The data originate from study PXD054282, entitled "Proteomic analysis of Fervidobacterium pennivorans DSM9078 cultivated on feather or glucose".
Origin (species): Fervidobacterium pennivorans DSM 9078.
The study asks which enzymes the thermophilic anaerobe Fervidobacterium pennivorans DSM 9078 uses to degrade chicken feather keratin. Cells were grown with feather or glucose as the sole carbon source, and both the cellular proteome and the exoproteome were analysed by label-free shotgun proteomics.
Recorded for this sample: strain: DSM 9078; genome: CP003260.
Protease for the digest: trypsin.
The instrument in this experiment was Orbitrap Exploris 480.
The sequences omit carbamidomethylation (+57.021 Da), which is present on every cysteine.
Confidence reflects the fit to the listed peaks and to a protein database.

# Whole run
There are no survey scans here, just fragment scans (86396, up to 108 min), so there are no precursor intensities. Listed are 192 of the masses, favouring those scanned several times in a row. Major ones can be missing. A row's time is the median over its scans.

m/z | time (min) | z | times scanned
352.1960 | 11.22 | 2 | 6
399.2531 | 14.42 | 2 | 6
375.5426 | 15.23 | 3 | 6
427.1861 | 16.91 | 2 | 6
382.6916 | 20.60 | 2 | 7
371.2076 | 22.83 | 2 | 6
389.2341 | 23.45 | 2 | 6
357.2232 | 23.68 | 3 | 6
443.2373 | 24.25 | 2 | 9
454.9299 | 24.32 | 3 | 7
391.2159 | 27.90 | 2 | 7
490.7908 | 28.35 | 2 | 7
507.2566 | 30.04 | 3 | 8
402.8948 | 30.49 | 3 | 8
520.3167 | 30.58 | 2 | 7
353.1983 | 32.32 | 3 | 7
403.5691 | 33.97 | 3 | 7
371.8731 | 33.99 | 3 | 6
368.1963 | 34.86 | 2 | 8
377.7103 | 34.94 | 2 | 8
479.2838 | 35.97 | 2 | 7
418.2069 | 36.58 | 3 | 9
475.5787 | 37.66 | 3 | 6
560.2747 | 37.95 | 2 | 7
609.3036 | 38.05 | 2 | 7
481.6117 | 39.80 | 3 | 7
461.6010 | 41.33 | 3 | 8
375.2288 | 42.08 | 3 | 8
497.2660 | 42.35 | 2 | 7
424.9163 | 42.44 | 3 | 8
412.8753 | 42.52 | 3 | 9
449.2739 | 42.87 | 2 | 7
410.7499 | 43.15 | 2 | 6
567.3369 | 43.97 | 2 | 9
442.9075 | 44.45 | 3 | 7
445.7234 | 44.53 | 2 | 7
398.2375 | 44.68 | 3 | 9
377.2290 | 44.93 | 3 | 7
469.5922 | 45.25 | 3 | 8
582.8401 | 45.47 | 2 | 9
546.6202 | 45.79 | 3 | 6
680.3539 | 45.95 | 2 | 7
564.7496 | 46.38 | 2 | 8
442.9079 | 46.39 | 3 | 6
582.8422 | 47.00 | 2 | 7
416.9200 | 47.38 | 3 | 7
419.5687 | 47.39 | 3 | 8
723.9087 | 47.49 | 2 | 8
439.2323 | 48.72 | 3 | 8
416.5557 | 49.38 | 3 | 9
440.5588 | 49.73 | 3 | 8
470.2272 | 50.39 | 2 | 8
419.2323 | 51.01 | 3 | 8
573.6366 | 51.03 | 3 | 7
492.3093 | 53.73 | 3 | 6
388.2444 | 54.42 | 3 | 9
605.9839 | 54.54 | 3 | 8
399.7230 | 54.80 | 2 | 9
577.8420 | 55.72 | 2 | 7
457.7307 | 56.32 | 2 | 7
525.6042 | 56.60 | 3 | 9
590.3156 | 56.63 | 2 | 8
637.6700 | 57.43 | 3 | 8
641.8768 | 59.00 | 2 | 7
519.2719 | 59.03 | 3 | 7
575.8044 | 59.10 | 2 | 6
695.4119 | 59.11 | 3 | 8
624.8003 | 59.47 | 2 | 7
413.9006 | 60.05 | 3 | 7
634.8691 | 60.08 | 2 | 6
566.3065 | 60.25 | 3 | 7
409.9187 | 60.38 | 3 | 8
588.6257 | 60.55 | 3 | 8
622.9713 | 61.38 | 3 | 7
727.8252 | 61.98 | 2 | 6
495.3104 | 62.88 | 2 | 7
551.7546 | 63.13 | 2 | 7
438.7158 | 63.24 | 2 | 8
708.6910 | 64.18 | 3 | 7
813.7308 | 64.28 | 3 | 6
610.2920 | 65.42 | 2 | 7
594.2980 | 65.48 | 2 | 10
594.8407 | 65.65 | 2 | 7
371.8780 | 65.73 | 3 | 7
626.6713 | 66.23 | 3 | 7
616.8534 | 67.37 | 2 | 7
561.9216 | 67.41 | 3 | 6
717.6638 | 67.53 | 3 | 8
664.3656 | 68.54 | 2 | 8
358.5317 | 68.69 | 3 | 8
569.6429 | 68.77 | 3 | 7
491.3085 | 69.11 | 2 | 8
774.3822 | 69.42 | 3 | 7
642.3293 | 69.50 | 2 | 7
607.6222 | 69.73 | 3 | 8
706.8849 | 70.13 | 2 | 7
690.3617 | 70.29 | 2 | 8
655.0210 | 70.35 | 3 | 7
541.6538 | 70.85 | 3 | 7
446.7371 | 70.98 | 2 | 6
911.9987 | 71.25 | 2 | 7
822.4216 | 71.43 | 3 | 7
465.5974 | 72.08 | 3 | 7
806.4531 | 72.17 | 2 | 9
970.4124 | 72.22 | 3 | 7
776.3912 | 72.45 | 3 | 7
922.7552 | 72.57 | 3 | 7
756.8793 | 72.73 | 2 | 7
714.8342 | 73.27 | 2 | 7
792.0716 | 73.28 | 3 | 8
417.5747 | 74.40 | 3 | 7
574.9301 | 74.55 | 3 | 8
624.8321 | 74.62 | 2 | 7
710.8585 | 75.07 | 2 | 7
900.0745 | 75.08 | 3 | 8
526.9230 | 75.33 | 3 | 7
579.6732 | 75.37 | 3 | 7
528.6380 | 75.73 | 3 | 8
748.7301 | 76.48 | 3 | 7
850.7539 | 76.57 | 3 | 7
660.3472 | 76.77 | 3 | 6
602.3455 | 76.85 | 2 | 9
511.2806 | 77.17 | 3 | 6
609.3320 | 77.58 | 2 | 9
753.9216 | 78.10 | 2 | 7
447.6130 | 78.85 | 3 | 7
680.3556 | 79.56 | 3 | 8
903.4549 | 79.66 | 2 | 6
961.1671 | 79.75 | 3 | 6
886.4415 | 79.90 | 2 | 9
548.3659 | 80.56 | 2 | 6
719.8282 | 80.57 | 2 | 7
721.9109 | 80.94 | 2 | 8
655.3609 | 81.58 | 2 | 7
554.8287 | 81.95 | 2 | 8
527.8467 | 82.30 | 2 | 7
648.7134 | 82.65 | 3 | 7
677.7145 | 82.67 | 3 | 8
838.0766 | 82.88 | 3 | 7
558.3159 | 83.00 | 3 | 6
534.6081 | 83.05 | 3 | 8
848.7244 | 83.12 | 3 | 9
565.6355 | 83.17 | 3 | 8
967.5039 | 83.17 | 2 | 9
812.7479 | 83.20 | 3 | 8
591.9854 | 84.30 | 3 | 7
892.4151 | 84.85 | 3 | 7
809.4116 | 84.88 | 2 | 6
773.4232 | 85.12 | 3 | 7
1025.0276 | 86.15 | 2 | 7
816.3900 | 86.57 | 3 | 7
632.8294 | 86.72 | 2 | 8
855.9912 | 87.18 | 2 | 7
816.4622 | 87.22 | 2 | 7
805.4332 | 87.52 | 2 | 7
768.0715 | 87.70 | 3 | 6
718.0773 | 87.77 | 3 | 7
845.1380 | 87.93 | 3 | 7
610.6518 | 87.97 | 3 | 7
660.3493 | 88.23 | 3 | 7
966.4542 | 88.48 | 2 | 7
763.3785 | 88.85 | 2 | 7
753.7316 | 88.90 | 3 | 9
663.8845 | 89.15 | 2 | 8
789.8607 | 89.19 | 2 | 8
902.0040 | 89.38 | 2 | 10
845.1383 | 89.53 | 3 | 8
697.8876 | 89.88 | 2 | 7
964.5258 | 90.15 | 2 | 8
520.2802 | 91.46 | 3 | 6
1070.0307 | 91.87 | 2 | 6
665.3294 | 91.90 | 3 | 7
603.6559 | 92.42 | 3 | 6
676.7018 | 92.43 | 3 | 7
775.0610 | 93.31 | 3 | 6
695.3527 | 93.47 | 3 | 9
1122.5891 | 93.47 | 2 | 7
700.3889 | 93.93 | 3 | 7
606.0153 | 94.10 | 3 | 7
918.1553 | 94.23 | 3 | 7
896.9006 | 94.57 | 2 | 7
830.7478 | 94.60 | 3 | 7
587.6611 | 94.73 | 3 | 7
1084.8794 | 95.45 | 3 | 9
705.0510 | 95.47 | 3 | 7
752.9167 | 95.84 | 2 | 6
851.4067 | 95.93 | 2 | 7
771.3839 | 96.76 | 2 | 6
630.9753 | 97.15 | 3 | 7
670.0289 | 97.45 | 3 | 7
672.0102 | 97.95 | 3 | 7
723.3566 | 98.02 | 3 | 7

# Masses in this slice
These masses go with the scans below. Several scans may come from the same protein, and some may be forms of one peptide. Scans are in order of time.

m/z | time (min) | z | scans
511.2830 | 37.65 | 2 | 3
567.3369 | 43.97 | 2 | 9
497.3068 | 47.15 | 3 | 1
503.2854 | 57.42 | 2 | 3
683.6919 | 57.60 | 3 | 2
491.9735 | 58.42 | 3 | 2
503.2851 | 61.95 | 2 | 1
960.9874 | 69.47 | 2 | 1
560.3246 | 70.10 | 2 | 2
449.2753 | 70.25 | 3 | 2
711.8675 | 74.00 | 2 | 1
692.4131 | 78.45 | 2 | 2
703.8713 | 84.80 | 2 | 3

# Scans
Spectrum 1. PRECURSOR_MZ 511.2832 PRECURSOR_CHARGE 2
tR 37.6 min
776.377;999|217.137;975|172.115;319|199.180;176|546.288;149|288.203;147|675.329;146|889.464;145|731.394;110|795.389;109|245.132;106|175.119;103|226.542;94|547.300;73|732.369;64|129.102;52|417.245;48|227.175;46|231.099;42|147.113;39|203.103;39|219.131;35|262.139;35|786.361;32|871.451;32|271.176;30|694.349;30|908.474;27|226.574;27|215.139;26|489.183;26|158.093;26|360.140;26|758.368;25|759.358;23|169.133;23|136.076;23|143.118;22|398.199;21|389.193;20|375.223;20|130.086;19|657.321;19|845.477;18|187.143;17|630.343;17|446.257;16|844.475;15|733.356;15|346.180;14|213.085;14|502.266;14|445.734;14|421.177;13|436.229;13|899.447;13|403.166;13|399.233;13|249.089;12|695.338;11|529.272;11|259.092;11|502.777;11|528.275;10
Fragment ions:
147.113 → y1 +K
262.139 → y2 +D
375.223 → y3 +L
446.257 → y4 +A
694.349 → y6 +M(ox)T
795.389 → y7 +T
398.199 → y7 2+
908.474 → y8 +L
227.175 → b2 +LL
129.102 → y1-H2O
130.086 → y1-NH3
630.343 → y6-CH4SO
731.394 → y7-CH4SO
389.193 → y7-H2O 2+
844.475 → y8-CH4SO
445.734 → y8-H2O 2+
199.180 → a2
First choice: LLTM(ox)TALDK
Confidence: 90%
Other possibilities: none close
Probably mixed in: MITEEELR (2+), giving y1 175.119, b2 245.132, y2 288.203, b3 346.180, y3 417.245, y4 546.288, y5 675.329, y6 776.377, y7 889.464

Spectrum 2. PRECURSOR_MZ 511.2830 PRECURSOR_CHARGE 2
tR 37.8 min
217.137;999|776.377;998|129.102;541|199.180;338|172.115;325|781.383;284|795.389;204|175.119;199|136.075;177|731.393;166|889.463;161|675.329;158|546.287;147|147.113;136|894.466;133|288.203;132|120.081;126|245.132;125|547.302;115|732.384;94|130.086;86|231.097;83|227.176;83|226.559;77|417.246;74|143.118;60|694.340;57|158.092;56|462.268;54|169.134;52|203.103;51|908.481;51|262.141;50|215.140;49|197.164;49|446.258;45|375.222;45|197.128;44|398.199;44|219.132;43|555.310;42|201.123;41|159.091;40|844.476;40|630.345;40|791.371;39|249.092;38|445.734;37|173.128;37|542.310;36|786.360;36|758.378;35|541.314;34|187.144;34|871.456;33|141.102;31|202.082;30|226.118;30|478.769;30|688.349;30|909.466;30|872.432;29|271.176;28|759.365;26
The same precursor as scan 1 and at about the same time. The peaks in common include scan 1's y1, y2, y3, y4, y6, y7, y7 2+ and y8.
Fragment ions:
147.113 → y1 +K
262.141 → y2 +D
375.222 → y3 +L
446.258 → y4 +A
547.302 → y5 +T
694.340 → y6 +M(ox)
795.389 → y7 +T
398.199 → y7 2+
908.481 → y8 +L
227.176 → b2 +LL
129.102 → y1-H2O
130.086 → y1-NH3
630.345 → y6-CH4SO
731.393 → y7-CH4SO
844.476 → y8-CH4SO
445.734 → y8-H2O 2+
199.180 → a2
First choice: LLTM(ox)TALDK
Confidence: 99%
Other possibilities: none close
Probably mixed in: MITEEELR (2+), giving y1 175.119, b2 245.132, y2 288.203, y3 417.246, y4 546.287, y5 675.329, y6 776.377, y7 889.463

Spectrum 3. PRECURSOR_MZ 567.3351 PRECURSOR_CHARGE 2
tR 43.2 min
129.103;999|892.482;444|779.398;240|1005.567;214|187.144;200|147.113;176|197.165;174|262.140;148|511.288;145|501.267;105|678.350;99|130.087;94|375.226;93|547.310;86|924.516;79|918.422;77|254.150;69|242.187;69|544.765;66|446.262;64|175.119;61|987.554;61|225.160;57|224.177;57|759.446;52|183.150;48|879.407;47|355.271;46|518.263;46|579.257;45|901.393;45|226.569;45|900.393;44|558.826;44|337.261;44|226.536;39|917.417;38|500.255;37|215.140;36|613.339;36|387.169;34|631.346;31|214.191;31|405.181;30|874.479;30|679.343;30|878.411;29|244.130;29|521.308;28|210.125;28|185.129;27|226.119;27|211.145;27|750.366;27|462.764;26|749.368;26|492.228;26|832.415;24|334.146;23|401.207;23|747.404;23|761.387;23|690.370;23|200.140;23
Compared with scan 1, this peptide measures about 112.10 Da heavier. The peaks in common include scan 1's y1, y2, y3 and y4.
Fragment ions:
147.113 → y1 +K
262.140 → y2 +D
375.226 → y3 +L
446.262 → y4 +A
547.310 → y5 +T
678.350 → y6 +M
779.398 → y7 +T
892.482 → y8 +L
1005.567 → y9 +L
242.187 → b2 +KL
355.271 → b3 +L
759.446 → b7
987.554 → b9 +LD
129.103 → y1-H2O
130.087 → y1-NH3
244.130 → y2-H2O
761.387 → y7-H2O
874.479 → y8-H2O
224.177 → b2-H2O
225.160 → b2-NH3
337.261 → b3-H2O
214.191 → a2
558.826 → prec-NH3 2+
185.129 → internal AL
187.144 → internal LT-CO
215.140 → internal LT
334.146 → internal TMT
401.207 → internal TALD
405.181 → internal TMTA
First choice: KLLTMTALDK
Confidence: 99%
Other possibilities: none close

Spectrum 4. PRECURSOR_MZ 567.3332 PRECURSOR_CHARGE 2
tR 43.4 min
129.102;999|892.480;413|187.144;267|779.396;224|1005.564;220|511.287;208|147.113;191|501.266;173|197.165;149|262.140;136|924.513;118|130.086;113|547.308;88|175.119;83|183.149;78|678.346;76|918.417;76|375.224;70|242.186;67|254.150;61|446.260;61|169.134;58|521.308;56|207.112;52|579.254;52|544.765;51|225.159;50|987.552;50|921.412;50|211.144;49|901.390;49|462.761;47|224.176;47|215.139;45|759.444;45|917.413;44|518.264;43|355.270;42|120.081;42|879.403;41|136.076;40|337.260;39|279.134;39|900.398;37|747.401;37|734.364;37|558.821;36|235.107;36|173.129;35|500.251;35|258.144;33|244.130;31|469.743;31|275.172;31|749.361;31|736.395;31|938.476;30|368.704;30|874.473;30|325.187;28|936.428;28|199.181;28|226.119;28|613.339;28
Same precursor as scan 3 and at about the same time. Recurring here: scan 3's y2, y3, y4, y5, y6, y7, y8 and y9.
Fragment ions:
147.113 → y1 +K
262.140 → y2 +D
375.224 → y3 +L
446.260 → y4 +A
547.308 → y5 +T
678.346 → y6 +M
779.396 → y7 +T
892.480 → y8 +L
1005.564 → y9 +L
242.186 → b2 +KL
355.270 → b3 +L
759.444 → b7
987.552 → b9 +LD
129.102 → y1-H2O
130.086 → y1-NH3
244.130 → y2-H2O
874.473 → y8-H2O
224.176 → b2-H2O
225.159 → b2-NH3
337.260 → b3-H2O
558.821 → prec-NH3 2+
First choice: KLLTMTALDK
Confidence: 99%
Other possibilities: none close

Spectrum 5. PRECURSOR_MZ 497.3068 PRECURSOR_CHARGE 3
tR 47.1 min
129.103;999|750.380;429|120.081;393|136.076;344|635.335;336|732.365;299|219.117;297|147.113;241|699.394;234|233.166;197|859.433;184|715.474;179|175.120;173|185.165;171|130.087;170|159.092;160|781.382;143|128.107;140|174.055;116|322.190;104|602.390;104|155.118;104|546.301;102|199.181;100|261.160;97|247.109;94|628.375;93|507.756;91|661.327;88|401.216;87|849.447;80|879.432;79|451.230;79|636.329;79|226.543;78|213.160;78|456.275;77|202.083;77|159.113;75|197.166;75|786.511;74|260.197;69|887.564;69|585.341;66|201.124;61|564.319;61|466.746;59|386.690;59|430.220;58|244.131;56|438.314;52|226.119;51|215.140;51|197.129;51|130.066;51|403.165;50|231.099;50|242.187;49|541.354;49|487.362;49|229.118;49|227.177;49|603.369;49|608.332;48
Fragment ions:
147.113 → y1 +K
260.197 → y2 +I
487.362 → y4 +KV
602.390 → y5 +D
715.474 → y6 +L
786.511 → y7 +A
887.564 → y8 +T
242.187 → b2 +KL
129.103 → y1-H2O
130.087 → y1-NH3
585.341 → b5-H2O
First choice: KLLTM(ox)TALDKVIK
Confidence: 90%
Other possibilities: none close

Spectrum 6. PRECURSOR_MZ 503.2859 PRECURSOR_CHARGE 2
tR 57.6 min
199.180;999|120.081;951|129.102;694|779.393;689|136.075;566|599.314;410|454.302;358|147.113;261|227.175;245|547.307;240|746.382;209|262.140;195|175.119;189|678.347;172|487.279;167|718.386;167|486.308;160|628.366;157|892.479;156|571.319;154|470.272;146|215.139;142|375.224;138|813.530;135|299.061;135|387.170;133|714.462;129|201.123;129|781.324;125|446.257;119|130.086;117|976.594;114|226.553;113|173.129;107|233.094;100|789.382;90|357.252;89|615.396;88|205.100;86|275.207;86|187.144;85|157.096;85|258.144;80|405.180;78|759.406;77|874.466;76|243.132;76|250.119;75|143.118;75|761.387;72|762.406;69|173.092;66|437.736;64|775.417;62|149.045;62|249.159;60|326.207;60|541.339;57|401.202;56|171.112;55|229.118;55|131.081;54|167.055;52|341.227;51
Against scan 2, the neutral mass is about 15.99 Da lighter. The peaks in common include scan 2's b2, y1, y2, y3, y4 and y5. Moved by the same mass: that scan's y6 to 678.347, y7 to 779.393, y8 to 892.479.
Fragment ions:
147.113 → y1 +K
262.140 → y2 +D
375.224 → y3 +L
446.257 → y4 +A
547.307 → y5 +T
678.347 → y6 +M
779.393 → y7 +T
892.479 → y8 +L
227.175 → b2 +LL
129.102 → y1-H2O
130.086 → y1-NH3
761.387 → y7-H2O
874.466 → y8-H2O
437.736 → y8-H2O 2+
199.180 → a2
401.202 → internal TALD
405.180 → internal TMTA
First choice: LLTMTALDK
Confidence: 99%
Other possibilities: none close
Probably mixed in: RALEEFMSSPPLK (3+), giving b3 341.227, y3 357.252, y4 454.302, b4 470.272, b5 599.314, y6 628.366, b6 746.382, y7 759.406

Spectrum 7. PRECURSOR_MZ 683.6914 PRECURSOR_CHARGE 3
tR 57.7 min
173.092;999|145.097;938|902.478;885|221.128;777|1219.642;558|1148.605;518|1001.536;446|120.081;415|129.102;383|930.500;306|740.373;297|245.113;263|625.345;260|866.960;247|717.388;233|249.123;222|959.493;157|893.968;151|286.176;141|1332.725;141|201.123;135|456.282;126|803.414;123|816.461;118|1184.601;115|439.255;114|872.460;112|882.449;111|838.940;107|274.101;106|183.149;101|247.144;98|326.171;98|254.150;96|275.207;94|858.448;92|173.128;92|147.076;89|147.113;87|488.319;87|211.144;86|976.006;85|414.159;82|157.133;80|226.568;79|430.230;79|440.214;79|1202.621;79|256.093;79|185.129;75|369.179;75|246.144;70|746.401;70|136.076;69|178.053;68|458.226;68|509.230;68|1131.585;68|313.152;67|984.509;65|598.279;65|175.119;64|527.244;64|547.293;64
Fragment ions:
147.113 → y1 +K
275.207 → y2 +K
488.319 → y4 +NV
717.388 → y6 +ND
816.461 → y7 +V
930.500 → y8 +N
1001.536 → y9 +A
1148.605 → y10 +F
1219.642 → y11 +A
1332.725 → y12 +I
803.414 → y15 2+ +N(deam)GT
838.940 → y16 2+ +A
882.449 → y17 2+ +S
173.092 → b2 +TA
286.176 → b3 +L
129.102 → y1-H2O
984.509 → y9-NH3
1131.585 → y10-NH3
1202.621 → y11-NH3
598.279 → b7-H2O
145.097 → a2
157.133 → internal AL-CO
173.128 → internal LS-CO
185.129 → internal AL
201.123 → internal LS
256.093 → internal SAN(deam)-H2O
274.101 → internal SAN(deam)
120.081 → imm. F
First choice: TALSAN(deam)GTIAFANVNDNVKK
Confidence: 90%
Other possibilities: none close

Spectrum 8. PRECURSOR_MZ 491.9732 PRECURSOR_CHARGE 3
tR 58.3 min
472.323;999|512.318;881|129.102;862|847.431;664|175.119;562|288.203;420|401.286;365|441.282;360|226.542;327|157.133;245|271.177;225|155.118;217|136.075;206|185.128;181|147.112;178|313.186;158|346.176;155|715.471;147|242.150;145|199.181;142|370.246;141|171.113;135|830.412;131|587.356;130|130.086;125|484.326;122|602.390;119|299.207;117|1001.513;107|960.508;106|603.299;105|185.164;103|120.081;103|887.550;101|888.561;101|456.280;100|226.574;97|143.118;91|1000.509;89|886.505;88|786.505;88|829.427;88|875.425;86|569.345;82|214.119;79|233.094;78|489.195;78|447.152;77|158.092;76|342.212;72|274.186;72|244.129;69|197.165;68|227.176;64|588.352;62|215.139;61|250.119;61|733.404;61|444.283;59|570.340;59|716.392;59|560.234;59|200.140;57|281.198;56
Relative to scan 5, the neutral mass is about 16.00 Da lighter. The peaks in common include scan 5's y1, y5, y6, y7 and y8.
Fragment ions:
147.112 → y1 +K
602.390 → y5
715.471 → y6 +L
786.505 → y7 +A
887.550 → y8 +T
444.283 → y8 2+
587.356 → b5
129.102 → y1-H2O
130.086 → y1-NH3
569.345 → b5-H2O
570.340 → b5-NH3
888.561 → y8 isotope
First choice: KLLTMTALDKVIK
Confidence: 90%
Other possibilities: none close

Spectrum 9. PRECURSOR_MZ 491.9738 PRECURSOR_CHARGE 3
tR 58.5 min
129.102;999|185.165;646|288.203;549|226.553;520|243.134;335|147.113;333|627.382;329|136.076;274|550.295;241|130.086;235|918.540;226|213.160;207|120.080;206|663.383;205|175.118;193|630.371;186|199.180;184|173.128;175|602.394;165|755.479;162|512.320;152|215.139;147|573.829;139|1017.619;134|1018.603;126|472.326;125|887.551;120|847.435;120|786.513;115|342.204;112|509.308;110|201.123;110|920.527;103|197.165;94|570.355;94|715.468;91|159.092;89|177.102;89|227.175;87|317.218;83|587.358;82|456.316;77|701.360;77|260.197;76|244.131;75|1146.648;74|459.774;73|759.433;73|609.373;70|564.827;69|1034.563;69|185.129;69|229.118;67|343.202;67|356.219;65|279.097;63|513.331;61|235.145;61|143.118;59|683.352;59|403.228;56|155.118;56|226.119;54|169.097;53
The same precursor as scan 8 and at about the same time. Recurring here: scan 8's b5, y1, y5, y6, y7 and y8.
Fragment ions:
147.113 → y1 +K
260.197 → y2 +I
602.394 → y5 +DKV
715.468 → y6 +L
786.513 → y7 +A
887.551 → y8 +T
1018.603 → y9 +M
456.316 → b4
587.358 → b5 +M
759.433 → b7 +TA
129.102 → y1-H2O
130.086 → y1-NH3
First choice: KLLTMTALDKVIK
Confidence: 90%
Other possibilities: none close
Probably mixed in: LSNKNGSIIFDLR (3+), giving y1 175.118, b2 201.123, y2 288.203, y3 403.228, y4 550.295, y5 663.383, b7 701.360, y9 1034.563

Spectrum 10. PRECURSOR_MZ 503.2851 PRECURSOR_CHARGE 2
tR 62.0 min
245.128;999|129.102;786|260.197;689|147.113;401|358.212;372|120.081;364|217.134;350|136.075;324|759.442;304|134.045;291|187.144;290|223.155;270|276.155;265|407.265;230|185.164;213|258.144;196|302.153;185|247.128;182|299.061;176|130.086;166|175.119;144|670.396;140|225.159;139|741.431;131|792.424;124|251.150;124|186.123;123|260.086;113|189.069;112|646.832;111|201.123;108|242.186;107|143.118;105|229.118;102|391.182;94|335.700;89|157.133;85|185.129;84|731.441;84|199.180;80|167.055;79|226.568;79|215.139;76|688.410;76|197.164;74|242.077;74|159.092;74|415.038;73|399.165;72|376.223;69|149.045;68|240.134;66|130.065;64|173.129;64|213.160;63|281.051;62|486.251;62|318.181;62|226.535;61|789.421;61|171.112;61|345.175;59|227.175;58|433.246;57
Relative to scan 4, the neutral mass is about 128.10 Da lighter. Recurring here: scan 4's b2 and b7. Shifted by that mass: that scan's y2 to 134.045 (y1 here), y3 to 247.128 (y2 here).
Fragment ions:
134.045 → y1 +D
247.128 → y2 +L
242.186 → b2 +KL
688.410 → b6
759.442 → b7 +A
229.118 → y2-H2O
225.159 → b2-NH3
670.396 → b6-H2O
335.700 → b6-H2O 2+
741.431 → b7-H2O
First choice: KLLTMTALD
Confidence: 75%
Other possibilities: none close

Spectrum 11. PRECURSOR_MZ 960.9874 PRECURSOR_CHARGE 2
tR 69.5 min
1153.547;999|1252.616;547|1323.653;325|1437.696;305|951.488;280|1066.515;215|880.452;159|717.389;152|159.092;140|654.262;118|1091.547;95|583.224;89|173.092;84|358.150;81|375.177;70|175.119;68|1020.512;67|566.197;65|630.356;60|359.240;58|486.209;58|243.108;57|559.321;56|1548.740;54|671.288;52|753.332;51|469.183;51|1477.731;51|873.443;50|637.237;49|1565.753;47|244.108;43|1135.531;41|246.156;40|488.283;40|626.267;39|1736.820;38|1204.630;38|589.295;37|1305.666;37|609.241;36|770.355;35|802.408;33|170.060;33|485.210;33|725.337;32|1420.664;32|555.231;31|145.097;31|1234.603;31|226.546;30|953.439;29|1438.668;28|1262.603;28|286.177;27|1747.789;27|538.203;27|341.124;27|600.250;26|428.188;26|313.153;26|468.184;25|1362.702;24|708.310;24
Against scan 7, the neutral mass is about 128.09 Da lighter. Shared peaks include that scan's b2 and b3. Moved by the same mass: that scan's y6 to 589.295 (y5 here), y8 to 802.408 (y7 here), y9 to 873.443 (y8 here), y10 to 1020.512 (y9 here), y11 to 1091.547 (y10 here).
Fragment ions:
589.295 → y5
802.408 → y7 +NV
873.443 → y8 +A
1020.512 → y9 +F
1091.547 → y10 +A
1204.630 → y11 +I
1305.666 → y12 +T
1362.702 → y13 +G
1477.731 → y14 +N(deam)
173.092 → b2 +TA
286.177 → b3 +L
145.097 → a2
First choice: TALSAN(deam)GTIAFANVNDNVK
Confidence: 90%
Other possibilities: none close

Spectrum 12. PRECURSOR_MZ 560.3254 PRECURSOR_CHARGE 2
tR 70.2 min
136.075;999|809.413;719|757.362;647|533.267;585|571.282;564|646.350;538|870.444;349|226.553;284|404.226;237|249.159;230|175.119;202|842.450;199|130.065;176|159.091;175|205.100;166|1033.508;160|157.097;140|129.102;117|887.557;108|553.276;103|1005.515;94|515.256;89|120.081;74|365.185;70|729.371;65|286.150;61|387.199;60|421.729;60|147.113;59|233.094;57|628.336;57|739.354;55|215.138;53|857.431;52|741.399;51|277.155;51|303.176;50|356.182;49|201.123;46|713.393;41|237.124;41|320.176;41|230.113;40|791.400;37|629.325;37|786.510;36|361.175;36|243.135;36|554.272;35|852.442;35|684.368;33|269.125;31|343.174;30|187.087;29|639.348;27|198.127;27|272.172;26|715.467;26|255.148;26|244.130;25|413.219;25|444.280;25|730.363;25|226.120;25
Fragment ions:
147.113 → y1 +K
715.467 → y6
786.510 → y7 +A
887.557 → y8 +T
444.280 → y8 2+
233.094 → b2 +TM
129.102 → y1-H2O
842.450 → b8-H2O
421.729 → b8-H2O 2+
205.100 → a2
First choice: TMTALDKVIK
Confidence: 30%
Other possibilities: none close

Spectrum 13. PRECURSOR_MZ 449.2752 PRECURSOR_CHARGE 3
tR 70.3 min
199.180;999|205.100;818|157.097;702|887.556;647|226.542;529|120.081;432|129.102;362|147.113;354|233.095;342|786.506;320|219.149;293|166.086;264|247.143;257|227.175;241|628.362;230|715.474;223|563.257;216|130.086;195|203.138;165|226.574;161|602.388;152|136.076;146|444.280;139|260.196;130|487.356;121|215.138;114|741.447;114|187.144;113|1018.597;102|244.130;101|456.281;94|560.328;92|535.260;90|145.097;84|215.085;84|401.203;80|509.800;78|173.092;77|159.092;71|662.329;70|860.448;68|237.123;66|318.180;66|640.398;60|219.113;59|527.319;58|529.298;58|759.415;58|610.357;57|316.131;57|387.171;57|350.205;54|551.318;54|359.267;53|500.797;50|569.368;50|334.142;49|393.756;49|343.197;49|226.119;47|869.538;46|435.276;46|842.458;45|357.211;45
Relative to scan 8, this peptide measures about 128.09 Da lighter. The peaks in common include scan 8's y1, y5, y6, y7, y8 and y8 2+.
Fragment ions:
147.113 → y1 +K
260.196 → y2 +I
359.267 → y3 +V
487.356 → y4 +K
602.388 → y5 +D
715.474 → y6 +L
786.506 → y7 +A
393.756 → y7 2+
887.556 → y8 +T
444.280 → y8 2+
1018.597 → y9 +M
509.800 → y9 2+
560.328 → y10 2+ +T
227.175 → b2 +LL
129.102 → y1-H2O
130.086 → y1-NH3
869.538 → y8-H2O
435.276 → y8-H2O 2+
500.797 → y9-H2O 2+
551.318 → y10-H2O 2+
199.180 → a2
316.131 → internal TMT-H2O
334.142 → internal TMT
343.197 → internal DKV
357.211 → internal LDK
401.203 → internal TALD
456.281 → internal LDKV
First choice: LLTMTALDKVIK
Confidence: 99%
Other possibilities: none close

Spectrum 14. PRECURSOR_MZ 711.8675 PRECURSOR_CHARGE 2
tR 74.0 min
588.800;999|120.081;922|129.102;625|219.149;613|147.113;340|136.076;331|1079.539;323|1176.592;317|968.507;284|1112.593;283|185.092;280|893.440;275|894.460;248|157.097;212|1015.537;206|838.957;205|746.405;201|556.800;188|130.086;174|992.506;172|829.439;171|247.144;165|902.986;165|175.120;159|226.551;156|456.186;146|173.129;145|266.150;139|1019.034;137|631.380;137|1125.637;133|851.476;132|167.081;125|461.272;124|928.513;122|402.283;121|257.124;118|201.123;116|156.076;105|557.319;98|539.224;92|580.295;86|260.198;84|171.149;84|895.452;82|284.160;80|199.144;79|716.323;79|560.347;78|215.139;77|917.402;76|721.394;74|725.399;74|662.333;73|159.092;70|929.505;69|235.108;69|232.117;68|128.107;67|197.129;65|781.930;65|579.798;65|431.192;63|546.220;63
Fragment ions:
147.113 → y1 +K
260.198 → y2 +I
461.272 → y4 +NS
631.380 → y6 +AV
746.405 → y7 +D
893.440 → y8 +M(ox)
992.506 → y9 +V
1079.539 → y10 +S
1176.592 → y11 +P
588.800 → y11 2+
662.333 → y12 2+ +F
247.144 → b2 +VF
129.102 → y1-H2O
130.086 → y1-NH3
829.439 → y8-CH4SO
928.513 → y9-CH4SO
1015.537 → y10-CH4SO
1112.593 → y11-CH4SO
556.800 → y11-CH4SO 2+
579.798 → y11-H2O 2+
219.149 → a2
157.097 → internal PS-CO
167.081 → internal PS-H2O
173.129 → internal SI-CO
185.092 → internal PS
201.123 → internal SI
266.150 → internal PSV-H2O
284.160 → internal PSV
546.220 → internal PSVM(ox)D
120.081 → imm. F
580.295 → y11-H2O 2+ isotope
First choice: VFPSVM(ox)DAVNSIK
Confidence: 99%
Other possibilities: none close

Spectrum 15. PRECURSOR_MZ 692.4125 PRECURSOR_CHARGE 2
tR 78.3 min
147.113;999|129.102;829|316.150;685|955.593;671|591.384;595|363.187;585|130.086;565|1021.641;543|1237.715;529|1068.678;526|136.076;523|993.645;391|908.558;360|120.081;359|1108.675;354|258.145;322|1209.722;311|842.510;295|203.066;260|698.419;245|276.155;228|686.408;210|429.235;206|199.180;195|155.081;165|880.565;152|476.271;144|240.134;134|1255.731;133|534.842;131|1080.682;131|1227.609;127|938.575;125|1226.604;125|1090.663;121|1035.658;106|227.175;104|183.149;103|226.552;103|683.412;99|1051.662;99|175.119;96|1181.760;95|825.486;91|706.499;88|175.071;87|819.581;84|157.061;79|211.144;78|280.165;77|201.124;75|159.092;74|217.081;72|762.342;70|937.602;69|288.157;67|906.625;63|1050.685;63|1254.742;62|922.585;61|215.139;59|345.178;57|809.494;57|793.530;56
Fragment ions: -
First choice: no peptide assigned

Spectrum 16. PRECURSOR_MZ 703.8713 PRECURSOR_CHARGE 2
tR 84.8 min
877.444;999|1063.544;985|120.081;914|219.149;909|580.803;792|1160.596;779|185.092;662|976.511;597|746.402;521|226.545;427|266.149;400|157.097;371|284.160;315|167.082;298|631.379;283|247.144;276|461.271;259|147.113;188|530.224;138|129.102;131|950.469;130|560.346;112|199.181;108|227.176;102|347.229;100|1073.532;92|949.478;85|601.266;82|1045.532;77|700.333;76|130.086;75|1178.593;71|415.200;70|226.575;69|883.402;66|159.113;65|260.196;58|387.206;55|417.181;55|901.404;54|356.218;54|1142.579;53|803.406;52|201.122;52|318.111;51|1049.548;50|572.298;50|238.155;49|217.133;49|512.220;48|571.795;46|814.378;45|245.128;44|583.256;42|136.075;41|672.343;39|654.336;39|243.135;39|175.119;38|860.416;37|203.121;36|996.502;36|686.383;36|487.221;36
Relative to scan 14, this peptide measures about 15.99 Da lighter. Recurring here: that scan's b2, y1, y2, y4, y6 and y7. Moved by the same mass, divided by the ion's charge: scan 14's y8 to 877.444, y9 to 976.511, y10 to 1063.544, y11 to 1160.596, y11 2+ to 580.803.
Fragment ions:
147.113 → y1 +K
260.196 → y2 +I
347.229 → y3 +S
461.271 → y4 +N
631.379 → y6 +AV
746.402 → y7 +D
877.444 → y8 +M
976.511 → y9 +V
1063.544 → y10 +S
1160.596 → y11 +P
580.803 → y11 2+
654.336 → y12 2+ +F
247.144 → b2 +VF
129.102 → y1-H2O
130.086 → y1-NH3
860.416 → y8-NH3
1045.532 → y10-H2O
1142.579 → y11-H2O
571.795 → y11-H2O 2+
219.149 → a2
157.097 → internal PS-CO
167.082 → internal PS-H2O
185.092 → internal PS
201.122 → internal SI
217.133 → internal FP-CO
245.128 → internal FP
266.149 → internal PSV-H2O
284.160 → internal PSV
318.111 → internal MDA
415.200 → internal PSVM
417.181 → internal VMDA
530.224 → internal PSVMD
601.266 → internal PSVMDA
120.081 → imm. F
572.298 → y11-H2O 2+ isotope
First choice: VFPSVMDAVNSIK
Confidence: 99%
Other possibilities: none close

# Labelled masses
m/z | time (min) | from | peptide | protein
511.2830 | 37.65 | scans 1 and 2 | LLTM(ox)TALDK | Anti-sigma factor antagonist (H9UC61)
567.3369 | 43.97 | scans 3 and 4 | KLLTMTALDK | Anti-sigma factor antagonist (H9UC61)
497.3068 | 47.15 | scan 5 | KLLTM(ox)TALDKVIK | Anti-sigma factor antagonist (H9UC61)
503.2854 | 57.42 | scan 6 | LLTMTALDK | Anti-sigma factor antagonist (H9UC61)
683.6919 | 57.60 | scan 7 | TALSAN(deam)GTIAFANVNDNVKK | Anti-sigma factor antagonist (H9UC61)
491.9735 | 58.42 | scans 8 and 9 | KLLTMTALDKVIK | Anti-sigma factor antagonist (H9UC61)
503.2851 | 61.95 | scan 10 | KLLTMTALD (uncertain) | Anti-sigma factor antagonist (H9UC61), if the peptide is right
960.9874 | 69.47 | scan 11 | TALSAN(deam)GTIAFANVNDNVK | Anti-sigma factor antagonist (H9UC61)
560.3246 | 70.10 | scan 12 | TMTALDKVIK (only a guess) | Anti-sigma factor antagonist (H9UC61), if the peptide is right
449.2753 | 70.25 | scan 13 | LLTMTALDKVIK | Anti-sigma factor antagonist (H9UC61)
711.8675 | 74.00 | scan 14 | VFPSVM(ox)DAVNSIK | Anti-sigma factor antagonist (H9UC61)
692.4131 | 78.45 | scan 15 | no label | -
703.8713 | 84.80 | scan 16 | VFPSVMDAVNSIK | Anti-sigma factor antagonist (H9UC61)

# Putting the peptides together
- Scans 1, 2, 3, 4, 5, 6, 7, 8, 9, 11, 13, 14 and 16: 7 peptides of Anti-sigma factor antagonist (Ferpe_0995, H9UC61). These scans cover residues 67-111 of its 111 residues. Scans 10 and 12 may belong here too.